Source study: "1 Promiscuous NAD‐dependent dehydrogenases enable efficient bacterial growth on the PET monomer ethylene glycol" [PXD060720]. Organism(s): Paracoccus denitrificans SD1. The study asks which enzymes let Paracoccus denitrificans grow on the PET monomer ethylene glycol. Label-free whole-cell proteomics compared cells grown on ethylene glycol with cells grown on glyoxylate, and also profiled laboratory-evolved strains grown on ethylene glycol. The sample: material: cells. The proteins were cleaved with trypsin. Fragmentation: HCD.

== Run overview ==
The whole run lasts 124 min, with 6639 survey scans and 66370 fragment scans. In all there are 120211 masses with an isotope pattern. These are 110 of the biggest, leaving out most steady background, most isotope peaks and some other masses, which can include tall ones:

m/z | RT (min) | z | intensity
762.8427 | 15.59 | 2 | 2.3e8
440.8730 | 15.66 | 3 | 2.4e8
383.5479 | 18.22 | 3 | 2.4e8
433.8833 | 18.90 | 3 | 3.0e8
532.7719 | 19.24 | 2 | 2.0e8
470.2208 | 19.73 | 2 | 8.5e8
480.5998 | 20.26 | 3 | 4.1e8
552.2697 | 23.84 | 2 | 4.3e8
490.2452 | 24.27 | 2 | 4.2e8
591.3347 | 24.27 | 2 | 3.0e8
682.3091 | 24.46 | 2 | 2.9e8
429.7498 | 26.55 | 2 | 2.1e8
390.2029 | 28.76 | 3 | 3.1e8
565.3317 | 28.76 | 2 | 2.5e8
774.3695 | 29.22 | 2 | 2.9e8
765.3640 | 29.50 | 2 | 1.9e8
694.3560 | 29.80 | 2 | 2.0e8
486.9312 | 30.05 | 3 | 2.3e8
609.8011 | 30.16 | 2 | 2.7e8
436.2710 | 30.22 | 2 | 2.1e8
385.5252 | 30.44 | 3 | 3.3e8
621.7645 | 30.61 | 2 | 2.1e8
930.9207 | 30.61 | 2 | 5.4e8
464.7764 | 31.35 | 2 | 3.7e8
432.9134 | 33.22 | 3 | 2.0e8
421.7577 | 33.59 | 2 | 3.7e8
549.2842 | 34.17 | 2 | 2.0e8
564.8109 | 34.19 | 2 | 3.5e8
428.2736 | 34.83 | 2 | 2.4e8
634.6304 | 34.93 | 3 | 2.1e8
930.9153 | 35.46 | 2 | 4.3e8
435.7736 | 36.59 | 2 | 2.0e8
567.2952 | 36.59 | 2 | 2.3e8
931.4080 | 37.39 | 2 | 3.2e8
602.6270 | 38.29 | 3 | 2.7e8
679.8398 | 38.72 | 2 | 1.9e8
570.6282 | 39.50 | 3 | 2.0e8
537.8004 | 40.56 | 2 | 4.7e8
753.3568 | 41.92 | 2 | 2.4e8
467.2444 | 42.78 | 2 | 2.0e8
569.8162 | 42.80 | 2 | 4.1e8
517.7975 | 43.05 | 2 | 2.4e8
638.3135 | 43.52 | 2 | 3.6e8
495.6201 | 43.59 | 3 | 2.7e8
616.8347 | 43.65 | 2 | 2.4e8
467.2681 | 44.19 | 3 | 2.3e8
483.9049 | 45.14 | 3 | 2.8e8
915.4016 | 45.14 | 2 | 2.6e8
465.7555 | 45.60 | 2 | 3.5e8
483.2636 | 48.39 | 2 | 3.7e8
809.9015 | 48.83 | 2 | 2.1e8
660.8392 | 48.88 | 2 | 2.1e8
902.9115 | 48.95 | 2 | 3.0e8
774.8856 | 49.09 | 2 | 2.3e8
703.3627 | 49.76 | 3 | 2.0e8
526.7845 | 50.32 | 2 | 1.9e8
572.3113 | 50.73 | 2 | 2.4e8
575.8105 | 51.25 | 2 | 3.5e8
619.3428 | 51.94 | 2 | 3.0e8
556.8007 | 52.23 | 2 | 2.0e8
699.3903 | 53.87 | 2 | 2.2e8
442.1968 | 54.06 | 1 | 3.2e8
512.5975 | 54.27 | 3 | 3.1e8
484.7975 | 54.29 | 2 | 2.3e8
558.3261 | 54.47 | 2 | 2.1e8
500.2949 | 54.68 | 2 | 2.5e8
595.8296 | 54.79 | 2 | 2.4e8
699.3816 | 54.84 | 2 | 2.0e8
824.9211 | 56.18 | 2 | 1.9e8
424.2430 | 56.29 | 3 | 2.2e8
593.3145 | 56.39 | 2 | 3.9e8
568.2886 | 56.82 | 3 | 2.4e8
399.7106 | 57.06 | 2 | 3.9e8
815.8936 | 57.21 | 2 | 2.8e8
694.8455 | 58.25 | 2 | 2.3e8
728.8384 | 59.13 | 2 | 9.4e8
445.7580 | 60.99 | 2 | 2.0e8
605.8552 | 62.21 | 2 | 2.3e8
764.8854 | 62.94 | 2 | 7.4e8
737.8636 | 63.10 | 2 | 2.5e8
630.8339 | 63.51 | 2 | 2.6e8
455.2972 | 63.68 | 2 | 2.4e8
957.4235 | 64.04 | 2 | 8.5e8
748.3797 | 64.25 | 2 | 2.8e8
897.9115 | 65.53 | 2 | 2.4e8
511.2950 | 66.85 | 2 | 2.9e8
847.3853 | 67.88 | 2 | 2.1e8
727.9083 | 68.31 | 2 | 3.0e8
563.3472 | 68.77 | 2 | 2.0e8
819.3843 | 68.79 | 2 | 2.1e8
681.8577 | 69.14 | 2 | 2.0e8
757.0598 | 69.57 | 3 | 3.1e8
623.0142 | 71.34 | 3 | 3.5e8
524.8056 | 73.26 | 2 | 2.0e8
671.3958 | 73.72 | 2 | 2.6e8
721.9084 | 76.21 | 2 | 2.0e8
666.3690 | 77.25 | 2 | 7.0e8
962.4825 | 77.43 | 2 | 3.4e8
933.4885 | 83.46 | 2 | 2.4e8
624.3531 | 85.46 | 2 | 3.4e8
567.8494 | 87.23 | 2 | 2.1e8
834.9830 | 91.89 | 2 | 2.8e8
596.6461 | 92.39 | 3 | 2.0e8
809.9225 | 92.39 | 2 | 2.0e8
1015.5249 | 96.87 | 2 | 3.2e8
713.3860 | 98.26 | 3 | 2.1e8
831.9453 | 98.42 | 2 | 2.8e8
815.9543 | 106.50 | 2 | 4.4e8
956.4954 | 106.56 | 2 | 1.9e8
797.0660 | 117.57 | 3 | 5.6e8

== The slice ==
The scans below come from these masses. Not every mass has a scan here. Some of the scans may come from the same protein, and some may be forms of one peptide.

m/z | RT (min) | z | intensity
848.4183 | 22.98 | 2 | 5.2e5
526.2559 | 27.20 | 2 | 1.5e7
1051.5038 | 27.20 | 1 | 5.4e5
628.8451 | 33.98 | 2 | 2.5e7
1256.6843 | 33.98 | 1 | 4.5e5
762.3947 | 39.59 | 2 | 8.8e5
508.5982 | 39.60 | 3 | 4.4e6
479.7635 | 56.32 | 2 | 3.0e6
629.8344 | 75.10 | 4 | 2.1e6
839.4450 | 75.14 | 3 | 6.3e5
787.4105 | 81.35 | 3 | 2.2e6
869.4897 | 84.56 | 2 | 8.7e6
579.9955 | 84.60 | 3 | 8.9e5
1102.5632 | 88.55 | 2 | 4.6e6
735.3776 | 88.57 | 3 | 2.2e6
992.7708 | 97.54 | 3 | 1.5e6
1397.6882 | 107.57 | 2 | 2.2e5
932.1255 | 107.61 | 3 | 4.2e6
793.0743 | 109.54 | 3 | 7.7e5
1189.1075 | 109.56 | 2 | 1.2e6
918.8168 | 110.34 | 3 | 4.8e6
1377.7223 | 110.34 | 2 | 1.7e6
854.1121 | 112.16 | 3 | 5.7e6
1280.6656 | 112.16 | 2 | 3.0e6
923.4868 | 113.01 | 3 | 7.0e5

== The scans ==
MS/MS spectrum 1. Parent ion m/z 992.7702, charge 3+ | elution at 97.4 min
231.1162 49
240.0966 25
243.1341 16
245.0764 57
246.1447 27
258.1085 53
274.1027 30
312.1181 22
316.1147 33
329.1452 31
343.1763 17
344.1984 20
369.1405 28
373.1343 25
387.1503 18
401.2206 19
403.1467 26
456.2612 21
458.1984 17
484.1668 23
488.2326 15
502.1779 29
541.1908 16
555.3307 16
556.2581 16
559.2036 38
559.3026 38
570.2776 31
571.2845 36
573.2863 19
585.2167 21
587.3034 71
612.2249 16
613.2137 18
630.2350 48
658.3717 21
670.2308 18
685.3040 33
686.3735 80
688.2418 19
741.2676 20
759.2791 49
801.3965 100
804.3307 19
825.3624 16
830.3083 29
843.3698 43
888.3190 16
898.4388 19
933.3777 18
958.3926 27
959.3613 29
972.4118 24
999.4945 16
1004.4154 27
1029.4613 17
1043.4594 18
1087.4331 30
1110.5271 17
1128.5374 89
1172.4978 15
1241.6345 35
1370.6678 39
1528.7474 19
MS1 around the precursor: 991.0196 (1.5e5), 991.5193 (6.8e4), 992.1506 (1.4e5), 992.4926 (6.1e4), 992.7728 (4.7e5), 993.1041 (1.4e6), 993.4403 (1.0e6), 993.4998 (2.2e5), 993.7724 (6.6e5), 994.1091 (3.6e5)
Peak identities:
  246.1447 y3+ +AGV
  804.3307 y8+
  933.3777 y9+ +E
  1004.4154 y10+ +A
  231.1162 b2+ +VM
  344.1984 b3+ +L
  401.2206 b4+ +G
  587.3034 b5+ +W
  686.3735 b6+ +V
  801.3965 b7+ +D
  898.4388 b8+ +P
  999.4945 b9+ +T
  1128.5374 b10+ +E
  1241.6345 b11+ +L
  1370.6678 b12+ +E
  1528.7474 b14+ +SA
  1110.5271 b10-H2O+
  559.3026 a5+
  658.3717 a6+
  240.0966 int(AEG-H2O)
  258.1085 int(AEG)
  274.1027 int(SAD)
  316.1147 int(ADE)
  329.1452 int(QEA)
  343.1763 int(GWV)
  369.1405 int(EQE-H2O)
  373.1343 int(DEQ)
  387.1503 int(EQE)
  403.1467 int(ESAD)
  456.2612 int(LGWV)
  488.2326 int(MLGW)
  502.1779 int(DEQE)
  570.2776 int(PTELE)
Sequences that fit:
1. VMLGWVDPTELESADEAEAEGDEQEAGV	99%

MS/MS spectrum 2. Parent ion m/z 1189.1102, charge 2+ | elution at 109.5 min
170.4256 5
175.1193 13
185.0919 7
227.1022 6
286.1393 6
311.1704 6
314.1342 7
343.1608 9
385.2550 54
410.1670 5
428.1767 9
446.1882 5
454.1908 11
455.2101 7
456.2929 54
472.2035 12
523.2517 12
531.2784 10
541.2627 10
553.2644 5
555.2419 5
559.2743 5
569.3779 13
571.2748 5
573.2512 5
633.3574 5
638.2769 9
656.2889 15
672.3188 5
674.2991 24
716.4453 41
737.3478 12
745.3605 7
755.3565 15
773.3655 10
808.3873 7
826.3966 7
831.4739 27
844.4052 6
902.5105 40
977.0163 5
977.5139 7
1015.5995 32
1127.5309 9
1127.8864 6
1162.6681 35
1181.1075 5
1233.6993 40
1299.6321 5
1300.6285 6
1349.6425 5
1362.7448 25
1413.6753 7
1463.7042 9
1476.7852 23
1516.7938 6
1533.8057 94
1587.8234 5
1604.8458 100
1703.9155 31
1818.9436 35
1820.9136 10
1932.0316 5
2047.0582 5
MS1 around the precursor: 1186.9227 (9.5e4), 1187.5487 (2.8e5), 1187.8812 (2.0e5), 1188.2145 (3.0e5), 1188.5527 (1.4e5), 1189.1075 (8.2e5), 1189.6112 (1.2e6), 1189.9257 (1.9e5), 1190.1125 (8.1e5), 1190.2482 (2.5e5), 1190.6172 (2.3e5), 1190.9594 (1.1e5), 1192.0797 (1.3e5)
Peak identities:
  175.1193 y1+ +R
  385.2550 y3+ +PL
  456.2929 y4+ +A
  569.3779 y5+ +I
  716.4453 y6+ +F
  831.4739 y7+ +D
  902.5105 y8+ +A
  1015.5995 y9+ +L
  1162.6681 y10+ +F
  1233.6993 y11+ +A
  1362.7448 y12+ +E
  1476.7852 y13+ +N
  1533.8057 y14+ +G
  1604.8458 y15+ +A
  1703.9155 y16+ +V
  1818.9436 y17+ +D
  1932.0316 y18+ +L
  446.1882 b5+
  559.2743 b6+ +L
  674.2991 b7+ +D
  773.3655 b8+ +V
  844.4052 b9+ +A
  1516.7938 y14-NH3+
  1587.8234 y15-NH3+
  185.0919 b2-H2O+
  314.1342 b3-H2O+
  428.1767 b5-H2O+
  541.2627 b6-H2O+
  656.2889 b7-H2O+
  755.3565 b8-H2O+
  826.3966 b9-H2O+
  531.2784 a6+
  286.1393 int(GLD)
  343.1608 int(GGLD)
Sequences that fit:
1. TTEGGLDVAGNEAFLADFIAPLR	99%

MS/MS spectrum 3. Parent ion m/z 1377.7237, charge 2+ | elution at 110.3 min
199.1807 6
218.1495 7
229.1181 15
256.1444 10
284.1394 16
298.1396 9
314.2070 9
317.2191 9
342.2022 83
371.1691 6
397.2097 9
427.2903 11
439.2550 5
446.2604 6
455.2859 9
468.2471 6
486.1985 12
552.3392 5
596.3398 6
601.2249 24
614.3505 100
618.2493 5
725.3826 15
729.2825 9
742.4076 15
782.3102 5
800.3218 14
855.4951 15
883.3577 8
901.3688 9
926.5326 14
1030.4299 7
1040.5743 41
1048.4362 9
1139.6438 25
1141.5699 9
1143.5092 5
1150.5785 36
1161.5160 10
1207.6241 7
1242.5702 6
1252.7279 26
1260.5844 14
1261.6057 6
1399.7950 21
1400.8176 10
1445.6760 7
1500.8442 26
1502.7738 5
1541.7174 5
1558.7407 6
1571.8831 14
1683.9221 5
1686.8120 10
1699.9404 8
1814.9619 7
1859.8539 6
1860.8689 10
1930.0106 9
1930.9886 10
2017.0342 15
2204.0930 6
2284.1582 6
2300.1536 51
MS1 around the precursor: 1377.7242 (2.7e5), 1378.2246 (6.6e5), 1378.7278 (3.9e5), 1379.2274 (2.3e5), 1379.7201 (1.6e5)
Peak identities:
  218.1495 y2+ +AK
  317.2191 y3+ +V
  446.2604 y4+ +E
  614.3505 y6+ +PA
  742.4076 y7+ +Q
  855.4951 y8+ +L
  926.5326 y9+ +A
  1040.5743 y10+ +N
  1139.6438 y11+ +V
  1252.7279 y12+ +L
  1399.7950 y13+ +F
  1500.8442 y14+ +T
  1571.8831 y15+ +A
  1699.9404 y16+ +Q
  1814.9619 y17+ +D
  1930.0106 y18+ +D
  2017.0342 y19+ +S
  2300.1536 y21+ +PW
  1150.5785 y21++
  229.1181 b2+ +ID
  342.2022 b3+ +I
  455.2859 b4+ +I
  552.3392 b5+ +P
  596.3398 y6-H2O+
  725.3826 y7-NH3+
  1141.5699 y21-H2O++
  314.2070 a3+
  427.2903 a4+
  256.1444 int(PW-CO)
  284.1394 int(PW)
  298.1396 int(PAE)
  371.1691 int(PWS)
  397.2097 int(PAEV)
  439.2550 int(DIIP)
  468.2471 int(PAEVA)
  486.1985 int(PWSD)
  601.2249 int(PWSDD)
  729.2825 int(PWSDDQ)
Sequences that fit:
1. IDIIPWSDDQATFLVNALQPAEVAK	99%

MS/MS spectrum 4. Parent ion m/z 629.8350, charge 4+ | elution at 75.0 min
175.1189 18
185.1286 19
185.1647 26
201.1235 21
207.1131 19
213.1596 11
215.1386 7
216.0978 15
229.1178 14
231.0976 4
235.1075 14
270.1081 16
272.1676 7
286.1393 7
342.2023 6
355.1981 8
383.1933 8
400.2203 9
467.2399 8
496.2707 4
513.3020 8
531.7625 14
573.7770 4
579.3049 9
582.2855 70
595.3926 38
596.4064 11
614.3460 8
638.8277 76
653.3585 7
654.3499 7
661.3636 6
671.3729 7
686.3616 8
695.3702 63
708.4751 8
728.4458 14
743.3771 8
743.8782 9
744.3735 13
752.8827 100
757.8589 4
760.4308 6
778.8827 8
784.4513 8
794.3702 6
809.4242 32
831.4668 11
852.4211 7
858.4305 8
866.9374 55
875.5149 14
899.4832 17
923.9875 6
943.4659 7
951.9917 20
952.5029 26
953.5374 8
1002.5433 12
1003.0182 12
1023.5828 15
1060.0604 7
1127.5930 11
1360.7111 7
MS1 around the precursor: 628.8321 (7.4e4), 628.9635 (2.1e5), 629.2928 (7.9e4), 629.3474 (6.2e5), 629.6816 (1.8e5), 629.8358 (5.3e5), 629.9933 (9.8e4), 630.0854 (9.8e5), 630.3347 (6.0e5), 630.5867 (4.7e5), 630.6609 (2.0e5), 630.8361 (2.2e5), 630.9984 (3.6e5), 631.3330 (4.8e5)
Peak identities:
  175.1189 y1+ +R
  467.2399 y7++
  531.7625 y8++ +E
  582.2855 y9++ +T
  638.8277 y10++ +L
  695.3702 y11++ +I
  752.8827 y12++ +D
  809.4242 y13++ +I
  866.9374 y14++ +D
  951.9917 y16++ +GL
  185.1286 b2+ +LA
  400.2203 b4+ +SQ
  513.3020 b5+ +L
  614.3460 b6+ +T
  671.3729 b7+ +G
  784.4513 b8+ +L
  899.4832 b9+ +D
  1127.5930 b11+ +ID
  573.7770 y9-NH3++
  686.3616 y11-H2O++
  743.8782 y12-H2O++
  744.3735 y12-NH3++
  858.4305 y14-NH3++
  383.1933 b4-NH3+
  496.2707 b5-NH3+
  653.3585 b7-H2O+
  654.3499 b7-NH3+
  201.1235 int(LD-CO)
  215.1386 int(LT)
  216.0978 int(SQ)
  229.1178 int(LD)
  231.0976 int(TE)
  286.1393 int(GLD)
  342.2023 int(LDI)
Sequences that fit:
1. LASQLTGLDIDILTEEEESKRR	99%

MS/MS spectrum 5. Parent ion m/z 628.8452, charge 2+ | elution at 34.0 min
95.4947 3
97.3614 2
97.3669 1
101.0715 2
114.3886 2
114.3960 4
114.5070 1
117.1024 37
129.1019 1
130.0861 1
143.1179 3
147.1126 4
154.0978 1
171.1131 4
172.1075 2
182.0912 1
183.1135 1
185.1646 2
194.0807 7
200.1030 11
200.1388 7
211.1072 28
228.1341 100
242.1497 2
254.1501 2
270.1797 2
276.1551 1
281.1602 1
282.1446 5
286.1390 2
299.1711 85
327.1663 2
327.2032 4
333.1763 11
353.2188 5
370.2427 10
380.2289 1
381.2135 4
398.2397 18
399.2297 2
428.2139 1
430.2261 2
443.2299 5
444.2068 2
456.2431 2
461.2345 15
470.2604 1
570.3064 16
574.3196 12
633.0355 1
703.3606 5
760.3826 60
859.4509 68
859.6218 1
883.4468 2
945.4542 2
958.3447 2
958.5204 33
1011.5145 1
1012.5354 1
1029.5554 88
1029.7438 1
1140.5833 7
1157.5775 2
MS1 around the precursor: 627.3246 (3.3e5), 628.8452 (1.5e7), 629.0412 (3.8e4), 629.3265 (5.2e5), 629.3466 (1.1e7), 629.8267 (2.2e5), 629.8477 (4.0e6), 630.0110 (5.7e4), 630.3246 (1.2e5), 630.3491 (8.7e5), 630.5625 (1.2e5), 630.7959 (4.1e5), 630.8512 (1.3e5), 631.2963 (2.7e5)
Peak identities:
  147.1126 y1+ +K
  276.1551 y2+ +E
  333.1763 y3+ +G
  461.2345 y4+ +Q
  574.3196 y5+ +L
  703.3606 y6+ +E
  760.3826 y7+ +G
  859.4509 y8+ +V
  430.2261 y8++
  958.5204 y9+ +V
  1029.5554 y10+ +A
  228.1341 b2+ +VQ
  299.1711 b3+ +A
  398.2397 b4+ +V
  129.1019 y1-H2O+
  130.0861 y1-NH3+
  444.2068 y4-NH3+
  1012.5354 y10-NH3+
  1140.5833 y11-NH3+
  570.3064 y11-H2O++
  211.1072 b2-NH3+
  281.1602 b3-H2O+
  282.1446 b3-NH3+
  380.2289 b4-H2O+
  381.2135 b4-NH3+
  200.1388 a2+
  370.2427 a4+
  143.1179 int(AV-CO)
  171.1131 int(AV)
  172.1075 int(QA-CO)
  200.1030 int(QA)
  242.1497 int(LQ)
  270.1797 int(AVV)
  286.1390 int(VGE)
  327.2032 int(AVVG)
  428.2139 int(GELQ)
  101.0715 imm(Q)
Sequences that fit:
1. VQAVVGELQGEK	99%

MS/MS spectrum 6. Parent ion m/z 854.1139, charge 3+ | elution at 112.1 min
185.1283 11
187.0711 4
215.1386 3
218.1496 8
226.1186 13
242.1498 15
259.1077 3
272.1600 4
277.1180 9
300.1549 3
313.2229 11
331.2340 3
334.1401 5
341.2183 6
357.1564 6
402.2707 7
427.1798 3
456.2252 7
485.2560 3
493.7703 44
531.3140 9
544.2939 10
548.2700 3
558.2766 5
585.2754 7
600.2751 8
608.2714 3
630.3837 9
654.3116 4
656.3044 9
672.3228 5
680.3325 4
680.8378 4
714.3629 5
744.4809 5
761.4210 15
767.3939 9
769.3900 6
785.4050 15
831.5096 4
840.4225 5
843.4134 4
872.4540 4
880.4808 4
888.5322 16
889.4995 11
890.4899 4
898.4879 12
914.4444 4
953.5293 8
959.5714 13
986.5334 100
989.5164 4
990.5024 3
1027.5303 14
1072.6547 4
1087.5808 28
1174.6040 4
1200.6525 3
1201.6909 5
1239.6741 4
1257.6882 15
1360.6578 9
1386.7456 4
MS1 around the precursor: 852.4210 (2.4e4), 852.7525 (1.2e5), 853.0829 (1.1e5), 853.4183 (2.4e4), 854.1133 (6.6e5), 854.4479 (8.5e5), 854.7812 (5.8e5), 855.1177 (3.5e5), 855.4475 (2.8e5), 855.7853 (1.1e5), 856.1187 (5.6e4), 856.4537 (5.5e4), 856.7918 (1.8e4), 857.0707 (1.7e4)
Peak identities:
  218.1496 y2+ +AK
  331.2340 y3+ +L
  402.2707 y4+ +A
  531.3140 y5+ +E
  630.3837 y6+ +V
  761.4210 y7+ +M
  986.5334 y9+ +PQ
  493.7703 y9++
  1087.5808 y10+ +T
  544.2939 y10++
  1257.6882 y12+ +GL
  185.1283 b2+ +AL
  242.1498 b3+ +G
  341.2183 b4+ +V
  672.3228 b7+ +EDS
  785.4050 b8+ +L
  898.4879 b9+ +I
  1027.5303 b10+ +E
  1174.6040 b11+ +F
  1360.6578 b13+ +EG
  313.2229 y3-H2O+
  872.4540 y8-NH3+
  485.2560 y9-NH3++
  1239.6741 y12-H2O+
  654.3116 b7-H2O+
  880.4808 b9-H2O+
  187.0711 int(EG)
  215.1386 int(LT)
  226.1186 int(PQ)
  259.1077 int(EF-H2O)
  272.1600 int(GLT)
  277.1180 int(EF)
  300.1549 int(EGL)
  334.1401 int(FEG)
  357.1564 int(PQM)
  456.2252 int(PQMV)
  656.3044 int(PQMVEA)
Sequences that fit:
1. ALGVEDSLIEFEGLTPQMVEALAK	99%

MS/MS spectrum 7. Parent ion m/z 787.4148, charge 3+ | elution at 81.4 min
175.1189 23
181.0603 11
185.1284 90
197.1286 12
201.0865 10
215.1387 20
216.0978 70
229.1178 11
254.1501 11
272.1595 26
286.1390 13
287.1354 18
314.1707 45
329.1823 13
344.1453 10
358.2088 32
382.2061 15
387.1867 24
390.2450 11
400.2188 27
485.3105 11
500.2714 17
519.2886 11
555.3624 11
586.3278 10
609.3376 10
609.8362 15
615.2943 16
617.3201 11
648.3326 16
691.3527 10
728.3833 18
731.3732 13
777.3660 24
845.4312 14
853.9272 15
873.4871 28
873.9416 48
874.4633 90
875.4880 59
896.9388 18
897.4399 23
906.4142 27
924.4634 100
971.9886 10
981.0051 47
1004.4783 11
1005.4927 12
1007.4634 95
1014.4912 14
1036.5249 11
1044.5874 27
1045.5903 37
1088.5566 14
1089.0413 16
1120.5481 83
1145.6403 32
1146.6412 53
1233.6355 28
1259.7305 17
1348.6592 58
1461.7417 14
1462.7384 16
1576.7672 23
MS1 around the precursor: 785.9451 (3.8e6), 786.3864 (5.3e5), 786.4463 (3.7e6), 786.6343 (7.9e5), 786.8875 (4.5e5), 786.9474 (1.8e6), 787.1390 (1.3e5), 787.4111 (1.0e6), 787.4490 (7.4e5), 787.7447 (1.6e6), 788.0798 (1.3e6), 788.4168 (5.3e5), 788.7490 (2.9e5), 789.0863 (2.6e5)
Compared with scan 4, the neutral mass is about 156.09 Da lighter. The peaks in common include that scan's b2+, b4+ and y1+. Shifted by that mass, divided by the ion's charge: that scan's y11++ to 617.3201 (y10++ here), y13++ to 731.3732 (y12++ here), y16++ to 873.9416 (y15++ here).
Peak identities:
  175.1189 y1+ +R
  390.2450 y3+ +SK
  519.2886 y4+ +E
  648.3326 y5+ +E
  777.3660 y6+ +E
  906.4142 y7+ +E
  1007.4634 y8+ +T
  1120.5481 y9+ +L
  1233.6355 y10+ +I
  617.3201 y10++
  1348.6592 y11+ +D
  1461.7417 y12+ +I
  731.3732 y12++
  1576.7672 y13+ +D
  845.4312 y14++ +L
  873.9416 y15++ +G
  924.4634 y16++ +T
  981.0051 y17++ +L
  1088.5566 y19++ +SQ
  185.1284 b2+ +LA
  272.1595 b3+ +S
  400.2188 b4+ +Q
  1036.5249 y18-NH3++
  254.1501 b3-H2O+
  382.2061 b4-H2O+
  197.1286 int(LT-H2O)
  215.1387 int(LT)
  216.0978 int(SQ)
  229.1178 int(LD)
  286.1390 int(GLD)
  287.1354 int(ASQ)
  329.1823 int(SQL)
  344.1453 int(DID)
  387.1867 int(TGLD)
  1462.7384 y12+ isotope
Sequences that fit:
1. LASQLTGLDIDILTEEEESKR	90%

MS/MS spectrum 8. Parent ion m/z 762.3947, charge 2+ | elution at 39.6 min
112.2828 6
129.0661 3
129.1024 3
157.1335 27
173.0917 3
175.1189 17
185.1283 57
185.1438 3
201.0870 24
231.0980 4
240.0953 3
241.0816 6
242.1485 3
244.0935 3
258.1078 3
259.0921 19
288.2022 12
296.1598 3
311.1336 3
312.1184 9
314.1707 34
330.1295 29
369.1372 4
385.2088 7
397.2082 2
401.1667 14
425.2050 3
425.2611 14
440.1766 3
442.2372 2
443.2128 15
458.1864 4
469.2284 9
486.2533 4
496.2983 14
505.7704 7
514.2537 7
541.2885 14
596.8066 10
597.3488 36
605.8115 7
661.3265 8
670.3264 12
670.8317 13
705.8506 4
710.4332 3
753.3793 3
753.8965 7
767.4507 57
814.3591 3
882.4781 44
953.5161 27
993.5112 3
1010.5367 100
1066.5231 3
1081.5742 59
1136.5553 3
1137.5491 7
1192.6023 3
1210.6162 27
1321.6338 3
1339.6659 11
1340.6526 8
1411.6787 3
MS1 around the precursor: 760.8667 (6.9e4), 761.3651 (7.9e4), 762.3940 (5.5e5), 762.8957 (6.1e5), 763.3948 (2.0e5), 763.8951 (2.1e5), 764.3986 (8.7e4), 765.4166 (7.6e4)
Peak identities:
  175.1189 y1+ +R
  288.2022 y2+ +L
  425.2611 y3+ +H
  496.2983 y4+ +A
  597.3488 y5+ +T
  710.4332 y6+ +I
  767.4507 y7+ +G
  882.4781 y8+ +D
  953.5161 y9+ +A
  1010.5367 y10+ +G
  505.7704 y10++
  1081.5742 y11+ +A
  541.2885 y11++
  1210.6162 y12+ +E
  605.8115 y12++
  1339.6659 y13+ +E
  670.3264 y13++
  705.8506 y14++ +A
  185.1283 b2+ +LA
  314.1707 b3+ +E
  443.2128 b4+ +E
  514.2537 b5+ +A
  814.3591 b9+
  993.5112 y10-NH3+
  1192.6023 y12-H2O+
  596.8066 y12-H2O++
  661.3265 y13-H2O++
  296.1598 b3-H2O+
  425.2050 b4-H2O+
  157.1335 a2+
  486.2533 a5+
  129.0661 int(AG)
  173.0917 int(TA)
  201.0870 int(AE)
  231.0980 int(EE-CO)
  240.0953 int(EAG-H2O)
  241.0816 int(EE-H2O)
  244.0935 int(GAD)
  258.1078 int(EAG)
  259.0921 int(EE)
  312.1184 int(AEE-H2O)
  330.1295 int(AEE)
  401.1667 int(AEEA)
  670.8317 y13++ isotope
Sequences that fit:
1. LAEEAGADGITAHLR	99%

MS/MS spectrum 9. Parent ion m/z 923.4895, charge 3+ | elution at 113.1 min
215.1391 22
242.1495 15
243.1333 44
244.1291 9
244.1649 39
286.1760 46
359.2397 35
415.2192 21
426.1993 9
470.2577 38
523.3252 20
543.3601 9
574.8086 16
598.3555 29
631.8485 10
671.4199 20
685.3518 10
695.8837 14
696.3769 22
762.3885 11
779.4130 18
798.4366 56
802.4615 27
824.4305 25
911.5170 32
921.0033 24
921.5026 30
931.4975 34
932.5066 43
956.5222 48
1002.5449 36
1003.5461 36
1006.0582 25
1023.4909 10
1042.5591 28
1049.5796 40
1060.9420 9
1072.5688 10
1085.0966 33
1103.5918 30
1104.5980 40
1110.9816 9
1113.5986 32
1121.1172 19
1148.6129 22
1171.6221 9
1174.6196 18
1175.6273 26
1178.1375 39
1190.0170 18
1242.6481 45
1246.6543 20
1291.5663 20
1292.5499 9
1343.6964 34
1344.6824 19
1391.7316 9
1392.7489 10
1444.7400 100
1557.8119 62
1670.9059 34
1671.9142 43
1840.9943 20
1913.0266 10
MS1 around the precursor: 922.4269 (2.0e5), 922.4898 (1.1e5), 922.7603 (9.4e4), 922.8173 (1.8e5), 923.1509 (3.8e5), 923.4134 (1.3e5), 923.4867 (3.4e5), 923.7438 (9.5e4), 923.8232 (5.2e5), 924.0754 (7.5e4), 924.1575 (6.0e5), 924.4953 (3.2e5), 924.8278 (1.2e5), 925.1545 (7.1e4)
Peak identities:
  359.2397 y3+ +ALR
  543.3601 y5+ +AI
  671.4199 y6+ +Q
  802.4615 y7+ +M
  931.4975 y8+ +E
  1002.5449 y9+ +A
  1103.5918 y10+ +T
  1174.6196 y11+ +A
  824.4305 b7+
  921.5026 b8+ +P
  1148.6129 b10+ +LN
  574.8086 b10++
  695.8837 b12++ +LE
  932.5066 y8+ isotope
  1003.5461 y9+ isotope
  1104.5980 y10+ isotope
  1175.6273 y11+ isotope
Sequences that fit:
1. LMESLHLPLNLEMAATAEMQAIALR via the M+2 peak	95%

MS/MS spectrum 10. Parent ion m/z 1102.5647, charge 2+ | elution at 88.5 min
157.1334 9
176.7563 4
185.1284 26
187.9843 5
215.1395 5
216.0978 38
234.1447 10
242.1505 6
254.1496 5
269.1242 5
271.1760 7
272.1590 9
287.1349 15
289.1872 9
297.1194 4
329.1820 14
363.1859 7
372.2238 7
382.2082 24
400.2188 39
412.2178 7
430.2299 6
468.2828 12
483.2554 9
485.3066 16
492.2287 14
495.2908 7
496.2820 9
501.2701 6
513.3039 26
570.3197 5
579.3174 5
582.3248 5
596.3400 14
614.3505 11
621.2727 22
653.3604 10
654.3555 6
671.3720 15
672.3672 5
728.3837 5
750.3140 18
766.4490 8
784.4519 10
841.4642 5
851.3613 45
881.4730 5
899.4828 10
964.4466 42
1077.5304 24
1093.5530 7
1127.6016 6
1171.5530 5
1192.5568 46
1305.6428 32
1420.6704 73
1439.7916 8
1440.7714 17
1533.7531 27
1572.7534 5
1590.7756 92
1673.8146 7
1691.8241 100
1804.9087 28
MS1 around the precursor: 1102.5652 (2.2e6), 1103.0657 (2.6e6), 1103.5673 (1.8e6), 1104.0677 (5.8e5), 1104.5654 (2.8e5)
Against scan 7, the neutral mass is about 156.11 Da lighter. Recurring here: that scan's b2+, b3+ and b4+. Shifted by that mass: scan 7's y3+ to 234.1447 (y2+ here), y4+ to 363.1859 (y3+ here), y5+ to 492.2287 (y4+ here), y6+ to 621.2727 (y5+ here), y7+ to 750.3140 (y6+ here).
Peak identities:
  234.1447 y2+ +SK
  363.1859 y3+ +E
  492.2287 y4+ +E
  621.2727 y5+ +E
  750.3140 y6+ +E
  851.3613 y7+ +T
  964.4466 y8+ +L
  1077.5304 y9+ +I
  1192.5568 y10+ +D
  1305.6428 y11+ +I
  1420.6704 y12+ +D
  1533.7531 y13+ +L
  1590.7756 y14+ +G
  1691.8241 y15+ +T
  1804.9087 y16+ +L
  185.1284 b2+ +LA
  272.1590 b3+ +S
  400.2188 b4+ +Q
  513.3039 b5+ +L
  614.3505 b6+ +T
  671.3720 b7+ +G
  784.4519 b8+ +L
  899.4828 b9+ +D
  1127.6016 b11+ +ID
  1572.7534 y14-H2O+
  1673.8146 y15-H2O+
  254.1496 b3-H2O+
  382.2082 b4-H2O+
  495.2908 b5-H2O+
  596.3400 b6-H2O+
  653.3604 b7-H2O+
  766.4490 b8-H2O+
  881.4730 b9-H2O+
  157.1334 a2+
  372.2238 a4+
  485.3066 a5+
  1093.5530 parent-H2O++
  215.1395 int(LT)
  216.0978 int(SQ)
  242.1505 int(QL)
  269.1242 int(ASQ-H2O)
  287.1349 int(ASQ)
  329.1820 int(SQL)
  430.2299 int(SQLT)
Sequences that fit:
1. LASQLTGLDIDILTEEEESK	99%

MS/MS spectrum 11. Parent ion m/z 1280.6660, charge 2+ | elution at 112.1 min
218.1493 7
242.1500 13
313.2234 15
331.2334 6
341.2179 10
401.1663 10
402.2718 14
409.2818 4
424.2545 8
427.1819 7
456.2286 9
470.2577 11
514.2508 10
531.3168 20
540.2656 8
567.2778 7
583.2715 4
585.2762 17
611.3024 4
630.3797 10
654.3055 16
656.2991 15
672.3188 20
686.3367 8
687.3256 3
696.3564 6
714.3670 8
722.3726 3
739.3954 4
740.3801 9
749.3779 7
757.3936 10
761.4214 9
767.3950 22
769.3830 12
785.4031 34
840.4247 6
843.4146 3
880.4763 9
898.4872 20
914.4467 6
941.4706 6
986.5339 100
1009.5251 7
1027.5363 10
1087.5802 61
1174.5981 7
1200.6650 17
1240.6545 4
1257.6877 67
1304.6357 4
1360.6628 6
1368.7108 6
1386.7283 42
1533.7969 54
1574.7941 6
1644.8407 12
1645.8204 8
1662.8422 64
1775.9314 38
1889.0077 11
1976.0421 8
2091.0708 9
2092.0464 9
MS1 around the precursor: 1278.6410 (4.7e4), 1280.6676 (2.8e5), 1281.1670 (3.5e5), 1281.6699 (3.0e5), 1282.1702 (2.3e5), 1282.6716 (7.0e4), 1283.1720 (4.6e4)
The same neutral mass as scan 6, at another charge and at about the same time. The peaks in common include that scan's y3+, y4+, y5+, y6+, y7+, y9+, y10+ and y12+.
Peak identities:
  218.1493 y2+ +AK
  331.2334 y3+ +L
  402.2718 y4+ +A
  531.3168 y5+ +E
  630.3797 y6+ +V
  761.4214 y7+ +M
  986.5339 y9+ +PQ
  1087.5802 y10+ +T
  1200.6650 y11+ +L
  1257.6877 y12+ +G
  1386.7283 y13+ +E
  1533.7969 y14+ +F
  767.3950 y14++
  1662.8422 y15+ +E
  1775.9314 y16+ +I
  1889.0077 y17+ +L
  1976.0421 y18+ +S
  2091.0708 y19+ +D
  242.1500 b3+ +ALG
  341.2179 b4+ +V
  470.2577 b5+ +E
  672.3188 b7+ +DS
  785.4031 b8+ +L
  898.4872 b9+ +I
  1027.5363 b10+ +E
  1174.5981 b11+ +F
  1360.6628 b13+ +EG
  1574.7941 b15+ +LT
  313.2234 y3-H2O+
  1240.6545 y12-NH3+
  1368.7108 y13-H2O+
  1644.8407 y15-H2O+
  1645.8204 y15-NH3+
  567.2778 b6-H2O+
  654.3055 b7-H2O+
  880.4763 b9-H2O+
  1009.5251 b10-H2O+
  401.1663 int(GVED)
  456.2286 int(PQMV)
Sequences that fit:
1. ALGVEDSLIEFEGLTPQMVEALAK	99%

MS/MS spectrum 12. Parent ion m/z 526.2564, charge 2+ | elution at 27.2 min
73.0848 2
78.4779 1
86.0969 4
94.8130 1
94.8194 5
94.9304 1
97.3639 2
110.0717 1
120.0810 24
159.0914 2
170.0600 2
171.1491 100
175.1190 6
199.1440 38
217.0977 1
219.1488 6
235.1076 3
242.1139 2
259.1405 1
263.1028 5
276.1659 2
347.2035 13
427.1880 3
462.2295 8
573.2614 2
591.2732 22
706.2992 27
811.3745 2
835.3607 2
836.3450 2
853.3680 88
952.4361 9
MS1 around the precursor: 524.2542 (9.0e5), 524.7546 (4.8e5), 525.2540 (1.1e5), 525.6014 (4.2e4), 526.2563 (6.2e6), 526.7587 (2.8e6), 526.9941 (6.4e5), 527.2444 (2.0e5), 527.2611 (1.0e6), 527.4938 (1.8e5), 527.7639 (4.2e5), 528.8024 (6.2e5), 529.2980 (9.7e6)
Peak identities:
  175.1190 y1+ +R
  276.1659 y2+ +T
  347.2035 y3+ +A
  462.2295 y4+ +D
  591.2732 y5+ +E
  706.2992 y6+ +D
  853.3680 y7+ +F
  427.1880 y7++
  952.4361 y8+ +V
  199.1440 b2+ +VV
  259.1405 y2-NH3+
  573.2614 y5-H2O+
  835.3607 y7-H2O+
  836.3450 y7-NH3+
  171.1491 a2+
  235.1076 int(FD-CO)
  263.1028 int(FD)
  120.0810 imm(F)
Sequences that fit:
1. VVFDEDATR	99%

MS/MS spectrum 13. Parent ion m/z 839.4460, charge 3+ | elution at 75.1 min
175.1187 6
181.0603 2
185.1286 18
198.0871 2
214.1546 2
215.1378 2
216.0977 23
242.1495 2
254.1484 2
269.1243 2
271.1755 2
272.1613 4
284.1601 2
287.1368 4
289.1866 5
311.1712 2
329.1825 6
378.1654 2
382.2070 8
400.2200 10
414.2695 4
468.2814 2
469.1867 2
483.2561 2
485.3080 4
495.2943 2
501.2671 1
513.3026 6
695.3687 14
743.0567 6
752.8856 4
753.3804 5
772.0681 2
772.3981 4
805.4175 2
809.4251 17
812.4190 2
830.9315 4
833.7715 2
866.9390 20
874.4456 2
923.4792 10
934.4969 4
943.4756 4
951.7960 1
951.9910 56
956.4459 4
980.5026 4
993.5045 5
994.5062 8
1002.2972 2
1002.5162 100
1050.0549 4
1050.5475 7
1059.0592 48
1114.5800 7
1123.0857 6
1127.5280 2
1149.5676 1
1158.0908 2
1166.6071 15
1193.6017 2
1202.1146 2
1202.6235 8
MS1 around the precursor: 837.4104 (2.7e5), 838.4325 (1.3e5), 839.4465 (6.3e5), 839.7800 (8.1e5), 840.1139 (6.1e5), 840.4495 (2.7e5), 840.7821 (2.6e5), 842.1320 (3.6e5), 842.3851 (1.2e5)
Same neutral mass as scan 4, in a different charge state and at about the same time. Recurring here: that scan's b4+, b5+, y1+, y11++, y12++, y13++, y14++ and y16++.
Peak identities:
  175.1187 y1+ +R
  695.3687 y11++
  752.8856 y12++ +D
  809.4251 y13++ +I
  866.9390 y14++ +D
  923.4792 y15++ +L
  951.9910 y16++ +G
  1002.5162 y17++ +T
  1059.0592 y18++ +L
  1123.0857 y19++ +Q
  1166.6071 y20++ +S
  1202.1146 y21++ +A
  185.1286 b2+ +LA
  272.1613 b3+ +S
  400.2200 b4+ +Q
  513.3026 b5+ +L
  943.4756 y16-NH3++
  993.5045 y17-H2O++
  1050.0549 y18-H2O++
  1050.5475 y18-NH3++
  1114.5800 y19-NH3++
  1158.0908 y20-NH3++
  1193.6017 y21-NH3++
  254.1484 b3-H2O+
  382.2070 b4-H2O+
  495.2943 b5-H2O+
  485.3080 a5+
  833.7715 parent-NH3+++
  198.0871 int(SQ-H2O)
  214.1546 int(QL-CO)
  215.1378 int(LT)
  216.0977 int(SQ)
  242.1495 int(QL)
  269.1243 int(ASQ-H2O)
  287.1368 int(ASQ)
  311.1712 int(SQL-H2O)
  329.1825 int(SQL)
  753.3804 y12++ isotope
Sequences that fit:
1. LASQLTGLDIDILTEEEESKRR	99%

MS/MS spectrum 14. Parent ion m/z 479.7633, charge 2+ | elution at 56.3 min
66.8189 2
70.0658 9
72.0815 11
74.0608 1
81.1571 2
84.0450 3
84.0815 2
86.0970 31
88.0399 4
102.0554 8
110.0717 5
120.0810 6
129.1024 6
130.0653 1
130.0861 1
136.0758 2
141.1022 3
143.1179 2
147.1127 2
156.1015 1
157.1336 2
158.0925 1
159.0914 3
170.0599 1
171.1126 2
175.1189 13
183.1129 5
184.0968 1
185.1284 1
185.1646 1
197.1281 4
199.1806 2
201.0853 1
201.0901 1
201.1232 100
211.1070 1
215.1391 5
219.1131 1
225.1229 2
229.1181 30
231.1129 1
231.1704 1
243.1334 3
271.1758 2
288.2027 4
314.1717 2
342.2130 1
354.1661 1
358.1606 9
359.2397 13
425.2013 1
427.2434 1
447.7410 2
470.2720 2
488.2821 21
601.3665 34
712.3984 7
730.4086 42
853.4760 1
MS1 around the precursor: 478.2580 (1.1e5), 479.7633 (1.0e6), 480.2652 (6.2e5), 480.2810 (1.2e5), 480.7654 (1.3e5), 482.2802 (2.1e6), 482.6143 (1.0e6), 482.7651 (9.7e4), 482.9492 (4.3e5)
Peak identities:
  175.1189 y1+ +R
  288.2027 y2+ +L
  359.2397 y3+ +A
  488.2821 y4+ +E
  601.3665 y5+ +L
  730.4086 y6+ +E
  229.1181 b2+ +DL
  358.1606 b3+ +E
  158.0925 y1-NH3+
  271.1758 y2-NH3+
  342.2130 y3-NH3+
  470.2720 y4-H2O+
  712.3984 y6-H2O+
  211.1070 b2-H2O+
  88.0399 a1+
  201.1232 a2+
  157.1336 int(AL-CO)
  185.1284 int(AL)
  201.0853 int(EA)
  215.1391 int(LE-CO)
  225.1229 int(LE-H2O)
  243.1334 int(LE)
  314.1717 int(LEA)
  84.0450 imm(E-H2O)
  86.0970 imm(L/I)
  102.0554 imm(E)
Sequences that fit:
1. DLELEALR	99%

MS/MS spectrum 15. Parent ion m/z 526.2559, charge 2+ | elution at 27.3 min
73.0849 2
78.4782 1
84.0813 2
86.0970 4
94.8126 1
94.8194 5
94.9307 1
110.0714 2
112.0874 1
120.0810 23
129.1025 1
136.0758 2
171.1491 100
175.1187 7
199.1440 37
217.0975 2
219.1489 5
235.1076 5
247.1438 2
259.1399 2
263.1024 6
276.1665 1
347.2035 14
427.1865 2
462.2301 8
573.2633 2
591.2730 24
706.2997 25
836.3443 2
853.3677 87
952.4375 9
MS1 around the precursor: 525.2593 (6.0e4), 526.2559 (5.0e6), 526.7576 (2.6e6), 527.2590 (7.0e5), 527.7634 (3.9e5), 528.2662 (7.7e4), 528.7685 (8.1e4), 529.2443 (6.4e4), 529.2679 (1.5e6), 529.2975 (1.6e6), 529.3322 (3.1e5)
The same precursor as scan 12 and at about the same time. The peaks in common include that scan's y2+, y3+, y4+, y5+, y6+, y7+, y7++ and y8+.
Peak identities:
  175.1187 y1+ +R
  276.1665 y2+ +T
  347.2035 y3+ +A
  462.2301 y4+ +D
  591.2730 y5+ +E
  706.2997 y6+ +D
  853.3677 y7+ +F
  427.1865 y7++
  952.4375 y8+ +V
  199.1440 b2+ +VV
  259.1399 y2-NH3+
  573.2633 y5-H2O+
  836.3443 y7-NH3+
  171.1491 a2+
  219.1489 int(VF-CO)
  235.1076 int(FD-CO)
  247.1438 int(VF)
  263.1024 int(FD)
  112.0874 imm(R-NH3)
  120.0810 imm(F)
Sequences that fit:
1. VVFDEDATR	99%

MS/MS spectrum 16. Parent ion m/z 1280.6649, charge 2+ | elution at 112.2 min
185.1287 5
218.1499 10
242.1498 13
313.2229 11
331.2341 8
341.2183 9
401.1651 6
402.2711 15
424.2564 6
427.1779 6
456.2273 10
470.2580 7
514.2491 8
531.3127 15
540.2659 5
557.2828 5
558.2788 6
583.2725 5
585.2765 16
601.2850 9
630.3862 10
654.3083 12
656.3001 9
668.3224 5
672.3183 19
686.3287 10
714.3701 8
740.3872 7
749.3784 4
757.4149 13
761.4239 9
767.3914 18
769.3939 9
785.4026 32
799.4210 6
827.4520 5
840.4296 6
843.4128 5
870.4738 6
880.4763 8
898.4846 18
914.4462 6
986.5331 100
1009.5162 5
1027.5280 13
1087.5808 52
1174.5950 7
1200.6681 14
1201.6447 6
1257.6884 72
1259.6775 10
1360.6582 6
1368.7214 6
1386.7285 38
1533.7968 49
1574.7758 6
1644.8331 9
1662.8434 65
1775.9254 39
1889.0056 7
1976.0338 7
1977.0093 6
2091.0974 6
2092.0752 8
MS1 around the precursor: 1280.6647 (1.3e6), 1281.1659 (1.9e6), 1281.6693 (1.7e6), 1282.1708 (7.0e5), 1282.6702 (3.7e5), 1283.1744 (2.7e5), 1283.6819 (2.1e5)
Same precursor as scan 11 and at about the same time. Shared peaks include scan 11's y11+, y12+, y13+, y14+, y15+, y16+, y17+ and y18+.
Peak identities:
  218.1499 y2+ +AK
  331.2341 y3+ +L
  402.2711 y4+ +A
  531.3127 y5+ +E
  630.3862 y6+ +V
  761.4239 y7+ +M
  986.5331 y9+ +PQ
  1087.5808 y10+ +T
  1200.6681 y11+ +L
  1257.6884 y12+ +G
  1386.7285 y13+ +E
  1533.7968 y14+ +F
  1662.8434 y15+ +E
  1775.9254 y16+ +I
  1889.0056 y17+ +L
  1976.0338 y18+ +S
  185.1287 b2+ +AL
  242.1498 b3+ +G
  341.2183 b4+ +V
  470.2580 b5+ +E
  672.3183 b7+ +DS
  785.4026 b8+ +L
  898.4846 b9+ +I
  1027.5280 b10+ +E
  1174.5950 b11+ +F
  1360.6582 b13+ +EG
  1574.7758 b15+ +LT
  313.2229 y3-H2O+
  1368.7214 y13-H2O+
  1644.8331 y15-H2O+
  654.3083 b7-H2O+
  880.4763 b9-H2O+
  1009.5162 b10-H2O+
  401.1651 int(GVED)
  456.2273 int(PQMV)
Sequences that fit:
1. ALGVEDSLIEFEGLTPQMVEALAK	99%

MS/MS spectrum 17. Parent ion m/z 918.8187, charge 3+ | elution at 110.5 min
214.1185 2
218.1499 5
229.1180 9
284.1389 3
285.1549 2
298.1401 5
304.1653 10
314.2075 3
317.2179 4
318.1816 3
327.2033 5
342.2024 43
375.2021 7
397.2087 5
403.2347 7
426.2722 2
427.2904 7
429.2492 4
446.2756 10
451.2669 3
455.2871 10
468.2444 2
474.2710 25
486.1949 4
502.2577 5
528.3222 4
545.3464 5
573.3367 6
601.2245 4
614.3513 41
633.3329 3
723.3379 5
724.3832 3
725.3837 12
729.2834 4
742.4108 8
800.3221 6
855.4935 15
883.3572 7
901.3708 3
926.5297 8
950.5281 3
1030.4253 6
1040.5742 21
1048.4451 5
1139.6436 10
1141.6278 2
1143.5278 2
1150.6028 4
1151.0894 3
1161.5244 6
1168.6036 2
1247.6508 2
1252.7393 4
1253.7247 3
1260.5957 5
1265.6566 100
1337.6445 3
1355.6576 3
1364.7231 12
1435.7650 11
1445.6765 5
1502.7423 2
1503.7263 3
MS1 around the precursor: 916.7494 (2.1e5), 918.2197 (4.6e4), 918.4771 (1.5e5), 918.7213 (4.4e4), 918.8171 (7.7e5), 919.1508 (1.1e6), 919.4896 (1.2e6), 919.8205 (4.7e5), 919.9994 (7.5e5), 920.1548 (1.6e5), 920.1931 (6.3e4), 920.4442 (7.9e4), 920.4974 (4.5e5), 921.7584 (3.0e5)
Same neutral mass as scan 3, in a different charge state and at about the same time. Shared peaks include that scan's y2+, y3+, y6+, y7+, y8+, y9+, y10+ and y11+.
Peak identities:
  218.1499 y2+ +AK
  317.2179 y3+ +V
  614.3513 y6+ +PAE
  742.4108 y7+ +Q
  855.4935 y8+ +L
  926.5297 y9+ +A
  1040.5742 y10+ +N
  1139.6436 y11+ +V
  229.1180 b2+ +ID
  342.2024 b3+ +I
  455.2871 b4+ +I
  1355.6576 b12+
  725.3837 y7-NH3+
  1337.6445 b12-H2O+
  314.2075 a3+
  427.2904 a4+
  285.1549 int(VNA)
  298.1401 int(PAE)
  327.2033 int(LVN)
  397.2087 int(PAEV)
  468.2444 int(PAEVA)
  474.2710 int(FLVN)
  486.1949 int(PWSD)
  601.2245 int(PWSDD)
  729.2834 int(PWSDDQ)
Sequences that fit:
1. IDIIPWSDDQATFLVNALQPAEVAK	99%

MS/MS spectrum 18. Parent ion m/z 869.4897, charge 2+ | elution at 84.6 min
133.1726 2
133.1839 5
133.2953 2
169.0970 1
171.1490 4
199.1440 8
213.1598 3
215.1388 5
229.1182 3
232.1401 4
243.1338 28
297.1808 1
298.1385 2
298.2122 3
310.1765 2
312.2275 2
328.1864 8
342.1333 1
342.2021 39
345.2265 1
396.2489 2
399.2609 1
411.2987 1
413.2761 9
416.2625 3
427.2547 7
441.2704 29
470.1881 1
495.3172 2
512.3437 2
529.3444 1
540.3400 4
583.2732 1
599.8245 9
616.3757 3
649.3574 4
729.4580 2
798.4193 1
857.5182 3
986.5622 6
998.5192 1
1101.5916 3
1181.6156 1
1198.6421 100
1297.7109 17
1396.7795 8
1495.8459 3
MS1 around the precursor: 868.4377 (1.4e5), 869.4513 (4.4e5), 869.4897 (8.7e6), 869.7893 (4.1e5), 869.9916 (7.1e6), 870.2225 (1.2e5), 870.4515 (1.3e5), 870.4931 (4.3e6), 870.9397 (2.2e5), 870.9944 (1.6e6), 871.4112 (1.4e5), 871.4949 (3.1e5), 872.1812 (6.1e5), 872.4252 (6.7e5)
Peak identities:
  232.1401 y2+ +GR
  345.2265 y3+ +I
  416.2625 y4+ +A
  529.3444 y5+ +L
  616.3757 y6+ +S
  729.4580 y7+ +L
  857.5182 y8+ +Q
  986.5622 y9+ +E
  1101.5916 y10+ +D
  1198.6421 y11+ +P
  599.8245 y11++
  1297.7109 y12+ +V
  649.3574 y12++
  1396.7795 y13+ +V
  1495.8459 y14+ +V
  243.1338 b2+ +IE
  342.2021 b3+ +V
  441.2704 b4+ +V
  540.3400 b5+ +V
  1181.6156 y11-NH3+
  215.1388 a2+
  413.2761 a4+
  512.3437 a5+
  171.1490 int(VV-CO)
  199.1440 int(VV)
  229.1182 int(EV)
  298.2122 int(VVV)
  310.1765 int(EVV-H2O)
  328.1864 int(EVV)
  427.2547 int(EVVV)
  470.1881 int(PDEQ)
  583.2732 int(PDEQL)
Sequences that fit:
1. IEVVVPDEQLSLAIGR	99%

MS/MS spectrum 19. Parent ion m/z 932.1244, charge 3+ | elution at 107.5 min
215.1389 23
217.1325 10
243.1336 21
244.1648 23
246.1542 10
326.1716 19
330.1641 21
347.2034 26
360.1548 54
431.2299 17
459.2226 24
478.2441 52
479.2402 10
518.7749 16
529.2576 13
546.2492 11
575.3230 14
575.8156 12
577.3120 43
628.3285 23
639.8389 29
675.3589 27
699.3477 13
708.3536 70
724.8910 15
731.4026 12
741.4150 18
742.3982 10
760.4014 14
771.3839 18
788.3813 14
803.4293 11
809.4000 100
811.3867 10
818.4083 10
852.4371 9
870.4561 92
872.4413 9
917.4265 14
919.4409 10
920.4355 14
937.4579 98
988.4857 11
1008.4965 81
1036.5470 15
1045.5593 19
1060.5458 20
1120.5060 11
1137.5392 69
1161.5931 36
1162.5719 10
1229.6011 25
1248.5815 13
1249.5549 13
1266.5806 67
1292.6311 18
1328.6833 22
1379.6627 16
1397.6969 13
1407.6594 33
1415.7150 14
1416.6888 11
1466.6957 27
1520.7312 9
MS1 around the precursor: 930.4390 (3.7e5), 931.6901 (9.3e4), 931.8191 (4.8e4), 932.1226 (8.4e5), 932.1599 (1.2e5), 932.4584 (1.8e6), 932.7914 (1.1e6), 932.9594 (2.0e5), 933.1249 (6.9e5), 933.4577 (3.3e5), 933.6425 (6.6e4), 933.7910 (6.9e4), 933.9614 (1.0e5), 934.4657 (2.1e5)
Peak identities:
  246.1542 y2+ +AR
  347.2034 y3+ +T
  478.2441 y4+ +M
  577.3120 y5+ +V
  708.3536 y6+ +M
  809.4000 y7+ +T
  937.4579 y8+ +Q
  1008.4965 y9+ +A
  1137.5392 y10+ +E
  1266.5806 y11+ +E
  1379.6627 y12+ +L
  1466.6957 y13+ +S
  628.3285 b6+
  741.4150 b7+ +L
  870.4561 b8+ +E
  1229.6011 b11+ +PFD
  1328.6833 b12+ +V
  1415.7150 b13+ +S
  919.4409 y8-H2O+
  920.4355 y8-NH3+
  1120.5060 y10-NH3+
  1249.5549 y11-NH3+
  326.1716 b3-NH3+
  1397.6969 b13-H2O+
  699.3477 b13-H2O++
  215.1389 int(LE-CO)
  243.1336 int(LE)
  330.1641 int(SLE)
  360.1548 int(PFD)
  459.2226 int(PFDV)
Sequences that fit:
1. VKDDGILEPFDVSLEEAQTMVMTAR	99%

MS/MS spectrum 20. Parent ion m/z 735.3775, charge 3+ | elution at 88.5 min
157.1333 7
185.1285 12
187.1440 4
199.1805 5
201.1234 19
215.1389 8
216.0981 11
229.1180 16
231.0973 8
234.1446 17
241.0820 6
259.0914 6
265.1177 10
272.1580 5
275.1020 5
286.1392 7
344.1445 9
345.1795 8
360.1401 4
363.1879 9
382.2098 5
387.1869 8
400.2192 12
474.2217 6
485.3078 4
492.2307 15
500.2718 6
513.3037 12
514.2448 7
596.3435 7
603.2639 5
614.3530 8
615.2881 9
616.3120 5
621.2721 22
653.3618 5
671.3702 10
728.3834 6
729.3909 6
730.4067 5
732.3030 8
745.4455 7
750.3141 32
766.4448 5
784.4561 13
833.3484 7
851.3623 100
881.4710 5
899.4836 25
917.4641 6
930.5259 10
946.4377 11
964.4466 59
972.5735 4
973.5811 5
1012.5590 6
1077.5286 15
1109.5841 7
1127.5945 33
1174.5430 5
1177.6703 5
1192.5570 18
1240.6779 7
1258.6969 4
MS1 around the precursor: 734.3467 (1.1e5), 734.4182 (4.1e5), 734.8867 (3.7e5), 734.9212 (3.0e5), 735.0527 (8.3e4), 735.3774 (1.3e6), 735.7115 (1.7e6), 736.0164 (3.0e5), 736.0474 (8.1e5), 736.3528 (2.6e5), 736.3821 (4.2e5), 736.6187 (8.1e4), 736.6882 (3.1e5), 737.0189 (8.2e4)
Same neutral mass as scan 10, in a different charge state and at about the same time. Shared peaks include that scan's y3+, y4+, y5+, y6+, y7+, y8+, y9+ and y10+.
Peak identities:
  234.1446 y2+ +SK
  363.1879 y3+ +E
  492.2307 y4+ +E
  621.2721 y5+ +E
  750.3141 y6+ +E
  851.3623 y7+ +T
  964.4466 y8+ +L
  1077.5286 y9+ +I
  1192.5570 y10+ +D
  185.1285 b2+ +LA
  272.1580 b3+ +S
  400.2192 b4+ +Q
  513.3037 b5+ +L
  614.3530 b6+ +T
  671.3702 b7+ +G
  784.4561 b8+ +L
  899.4836 b9+ +D
  1012.5590 b10+ +I
  1127.5945 b11+ +D
  1240.6779 b12+ +I
  345.1795 y3-H2O+
  474.2217 y4-H2O+
  603.2639 y5-H2O+
  732.3030 y6-H2O+
  833.3484 y7-H2O+
  946.4377 y8-H2O+
  1174.5430 y10-H2O+
  382.2098 b4-H2O+
  596.3435 b6-H2O+
  653.3618 b7-H2O+
  766.4448 b8-H2O+
  881.4710 b9-H2O+
  1109.5841 b11-H2O+
  157.1333 a2+
  485.3078 a5+
  187.1440 int(LT-CO)
  201.1234 int(LD-CO)
  215.1389 int(LT)
  216.0981 int(SQ)
  229.1180 int(LD)
  231.0973 int(TE)
  241.0820 int(EE-H2O)
  259.0914 int(EE)
  286.1392 int(GLD)
  344.1445 int(DID)
  360.1401 int(TEE)
  387.1869 int(TGLD)
Sequences that fit:
1. LASQLTGLDIDILTEEEESK	99%

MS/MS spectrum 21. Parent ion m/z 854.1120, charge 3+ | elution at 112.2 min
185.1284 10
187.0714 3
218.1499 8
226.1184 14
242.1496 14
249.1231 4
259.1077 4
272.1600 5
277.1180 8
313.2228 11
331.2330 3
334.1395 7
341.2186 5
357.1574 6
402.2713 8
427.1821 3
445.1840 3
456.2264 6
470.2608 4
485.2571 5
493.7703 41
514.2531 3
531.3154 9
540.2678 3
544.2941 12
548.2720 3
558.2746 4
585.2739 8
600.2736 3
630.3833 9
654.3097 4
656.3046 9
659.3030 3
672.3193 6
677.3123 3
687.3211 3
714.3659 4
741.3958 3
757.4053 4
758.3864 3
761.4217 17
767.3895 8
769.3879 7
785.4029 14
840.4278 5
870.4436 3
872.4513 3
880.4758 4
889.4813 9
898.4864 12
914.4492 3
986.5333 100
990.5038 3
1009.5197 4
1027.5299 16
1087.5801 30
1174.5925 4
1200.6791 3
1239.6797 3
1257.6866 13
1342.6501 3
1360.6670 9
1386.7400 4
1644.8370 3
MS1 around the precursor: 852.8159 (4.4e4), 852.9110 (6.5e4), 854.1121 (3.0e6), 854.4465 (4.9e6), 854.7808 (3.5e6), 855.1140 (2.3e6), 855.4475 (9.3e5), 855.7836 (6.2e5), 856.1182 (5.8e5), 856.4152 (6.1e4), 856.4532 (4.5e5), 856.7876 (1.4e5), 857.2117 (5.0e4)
Same neutral mass as scan 16, at another charge and at about the same time. Recurring here: that scan's y4+, y5+, y6+, y7+, y9+, y10+, y12+ and y13+.
Peak identities:
  218.1499 y2+ +AK
  331.2330 y3+ +L
  402.2713 y4+ +A
  531.3154 y5+ +E
  630.3833 y6+ +V
  761.4217 y7+ +M
  889.4813 y8+ +Q
  986.5333 y9+ +P
  493.7703 y9++
  1087.5801 y10+ +T
  544.2941 y10++
  1257.6866 y12+ +GL
  1386.7400 y13+ +E
  185.1284 b2+ +AL
  242.1496 b3+ +G
  341.2186 b4+ +V
  470.2608 b5+ +E
  672.3193 b7+ +DS
  785.4029 b8+ +L
  898.4864 b9+ +I
  1027.5299 b10+ +E
  1174.5925 b11+ +F
  1360.6670 b13+ +EG
  313.2228 y3-H2O+
  872.4513 y8-NH3+
  485.2571 y9-NH3++
  1239.6797 y12-H2O+
  1644.8370 y15-H2O+
  654.3097 b7-H2O+
  880.4758 b9-H2O+
  1009.5197 b10-H2O+
  1342.6501 b13-H2O+
  757.4053 a8+
  187.0714 int(EG)
  226.1184 int(PQ)
  249.1231 int(EF-CO)
  259.1077 int(EF-H2O)
  272.1600 int(GLT)
  277.1180 int(EF)
  334.1395 int(FEG)
  357.1574 int(PQM)
  456.2264 int(PQMV)
  585.2739 int(PQMVE)
  656.3046 int(PQMVEA)
Sequences that fit:
1. ALGVEDSLIEFEGLTPQMVEALAK	99%

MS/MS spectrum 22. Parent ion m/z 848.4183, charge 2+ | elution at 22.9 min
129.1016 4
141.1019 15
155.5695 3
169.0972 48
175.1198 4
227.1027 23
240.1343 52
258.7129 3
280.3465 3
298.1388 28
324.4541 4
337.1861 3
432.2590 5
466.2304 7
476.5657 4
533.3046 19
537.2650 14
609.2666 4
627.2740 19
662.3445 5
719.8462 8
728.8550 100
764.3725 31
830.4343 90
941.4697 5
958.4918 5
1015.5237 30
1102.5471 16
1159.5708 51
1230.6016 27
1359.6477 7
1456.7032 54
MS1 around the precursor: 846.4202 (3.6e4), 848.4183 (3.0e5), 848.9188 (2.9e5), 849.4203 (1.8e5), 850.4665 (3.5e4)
Peak identities: no ion series assigned
Sequences that fit: no reliable match

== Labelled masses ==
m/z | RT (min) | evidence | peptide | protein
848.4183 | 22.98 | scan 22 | unassigned | -
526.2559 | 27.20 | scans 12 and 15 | VVFDEDATR | nusA
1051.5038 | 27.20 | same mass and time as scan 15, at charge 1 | VVFDEDATR | nusA
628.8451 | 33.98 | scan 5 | VQAVVGELQGEK | nusA
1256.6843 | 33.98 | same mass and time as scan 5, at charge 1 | VQAVVGELQGEK | nusA
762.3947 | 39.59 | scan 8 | LAEEAGADGITAHLR | pdxJ
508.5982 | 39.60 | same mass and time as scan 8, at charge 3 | LAEEAGADGITAHLR | pdxJ
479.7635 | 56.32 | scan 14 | DLELEALR | pdxJ
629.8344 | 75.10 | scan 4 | LASQLTGLDIDILTEEEESKRR | nusA
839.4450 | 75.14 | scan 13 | LASQLTGLDIDILTEEEESKRR | nusA
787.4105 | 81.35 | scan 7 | LASQLTGLDIDILTEEEESKR | nusA
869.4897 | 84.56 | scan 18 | IEVVVPDEQLSLAIGR | nusA
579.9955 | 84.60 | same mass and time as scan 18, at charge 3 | IEVVVPDEQLSLAIGR | nusA
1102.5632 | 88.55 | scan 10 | LASQLTGLDIDILTEEEESK | nusA
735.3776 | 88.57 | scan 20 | LASQLTGLDIDILTEEEESK | nusA
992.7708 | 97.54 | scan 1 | VMLGWVDPTELESADEAEAEGDEQEAGV | nusA
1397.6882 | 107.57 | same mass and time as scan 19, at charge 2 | VKDDGILEPFDVSLEEAQTMVMTAR | nusA
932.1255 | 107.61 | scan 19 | VKDDGILEPFDVSLEEAQTMVMTAR | nusA
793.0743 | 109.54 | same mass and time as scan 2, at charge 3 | TTEGGLDVAGNEAFLADFIAPLR | pdxJ
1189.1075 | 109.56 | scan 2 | TTEGGLDVAGNEAFLADFIAPLR | pdxJ
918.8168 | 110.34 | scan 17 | IDIIPWSDDQATFLVNALQPAEVAK | nusA
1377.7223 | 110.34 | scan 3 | IDIIPWSDDQATFLVNALQPAEVAK | nusA
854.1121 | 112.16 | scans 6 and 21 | ALGVEDSLIEFEGLTPQMVEALAK | nusA
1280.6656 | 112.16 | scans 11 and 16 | ALGVEDSLIEFEGLTPQMVEALAK | nusA
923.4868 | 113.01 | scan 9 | LMESLHLPLNLEMAATAEMQAIALR via the M+2 peak | pdxJ

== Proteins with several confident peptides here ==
- Scans 1, 3, 4, 5, 6, 7, 10, 11, 12, 13, 15, 16, 17, 18, 19, 20 and 21: 10 peptides of Transcription termination/antitermination protein NusA (nusA, A1B585). These scans cover residues 287-348, 355-376, 455-478 and 507-559 of its 559 residues.
- Scans 2, 8, 9 and 14: 4 peptides of Pyridoxine 5'-phosphate synthase (pdxJ, A1AZ42). These scans cover residues 31-45, 59-83, 100-122 and 170-177 of its 244 residues.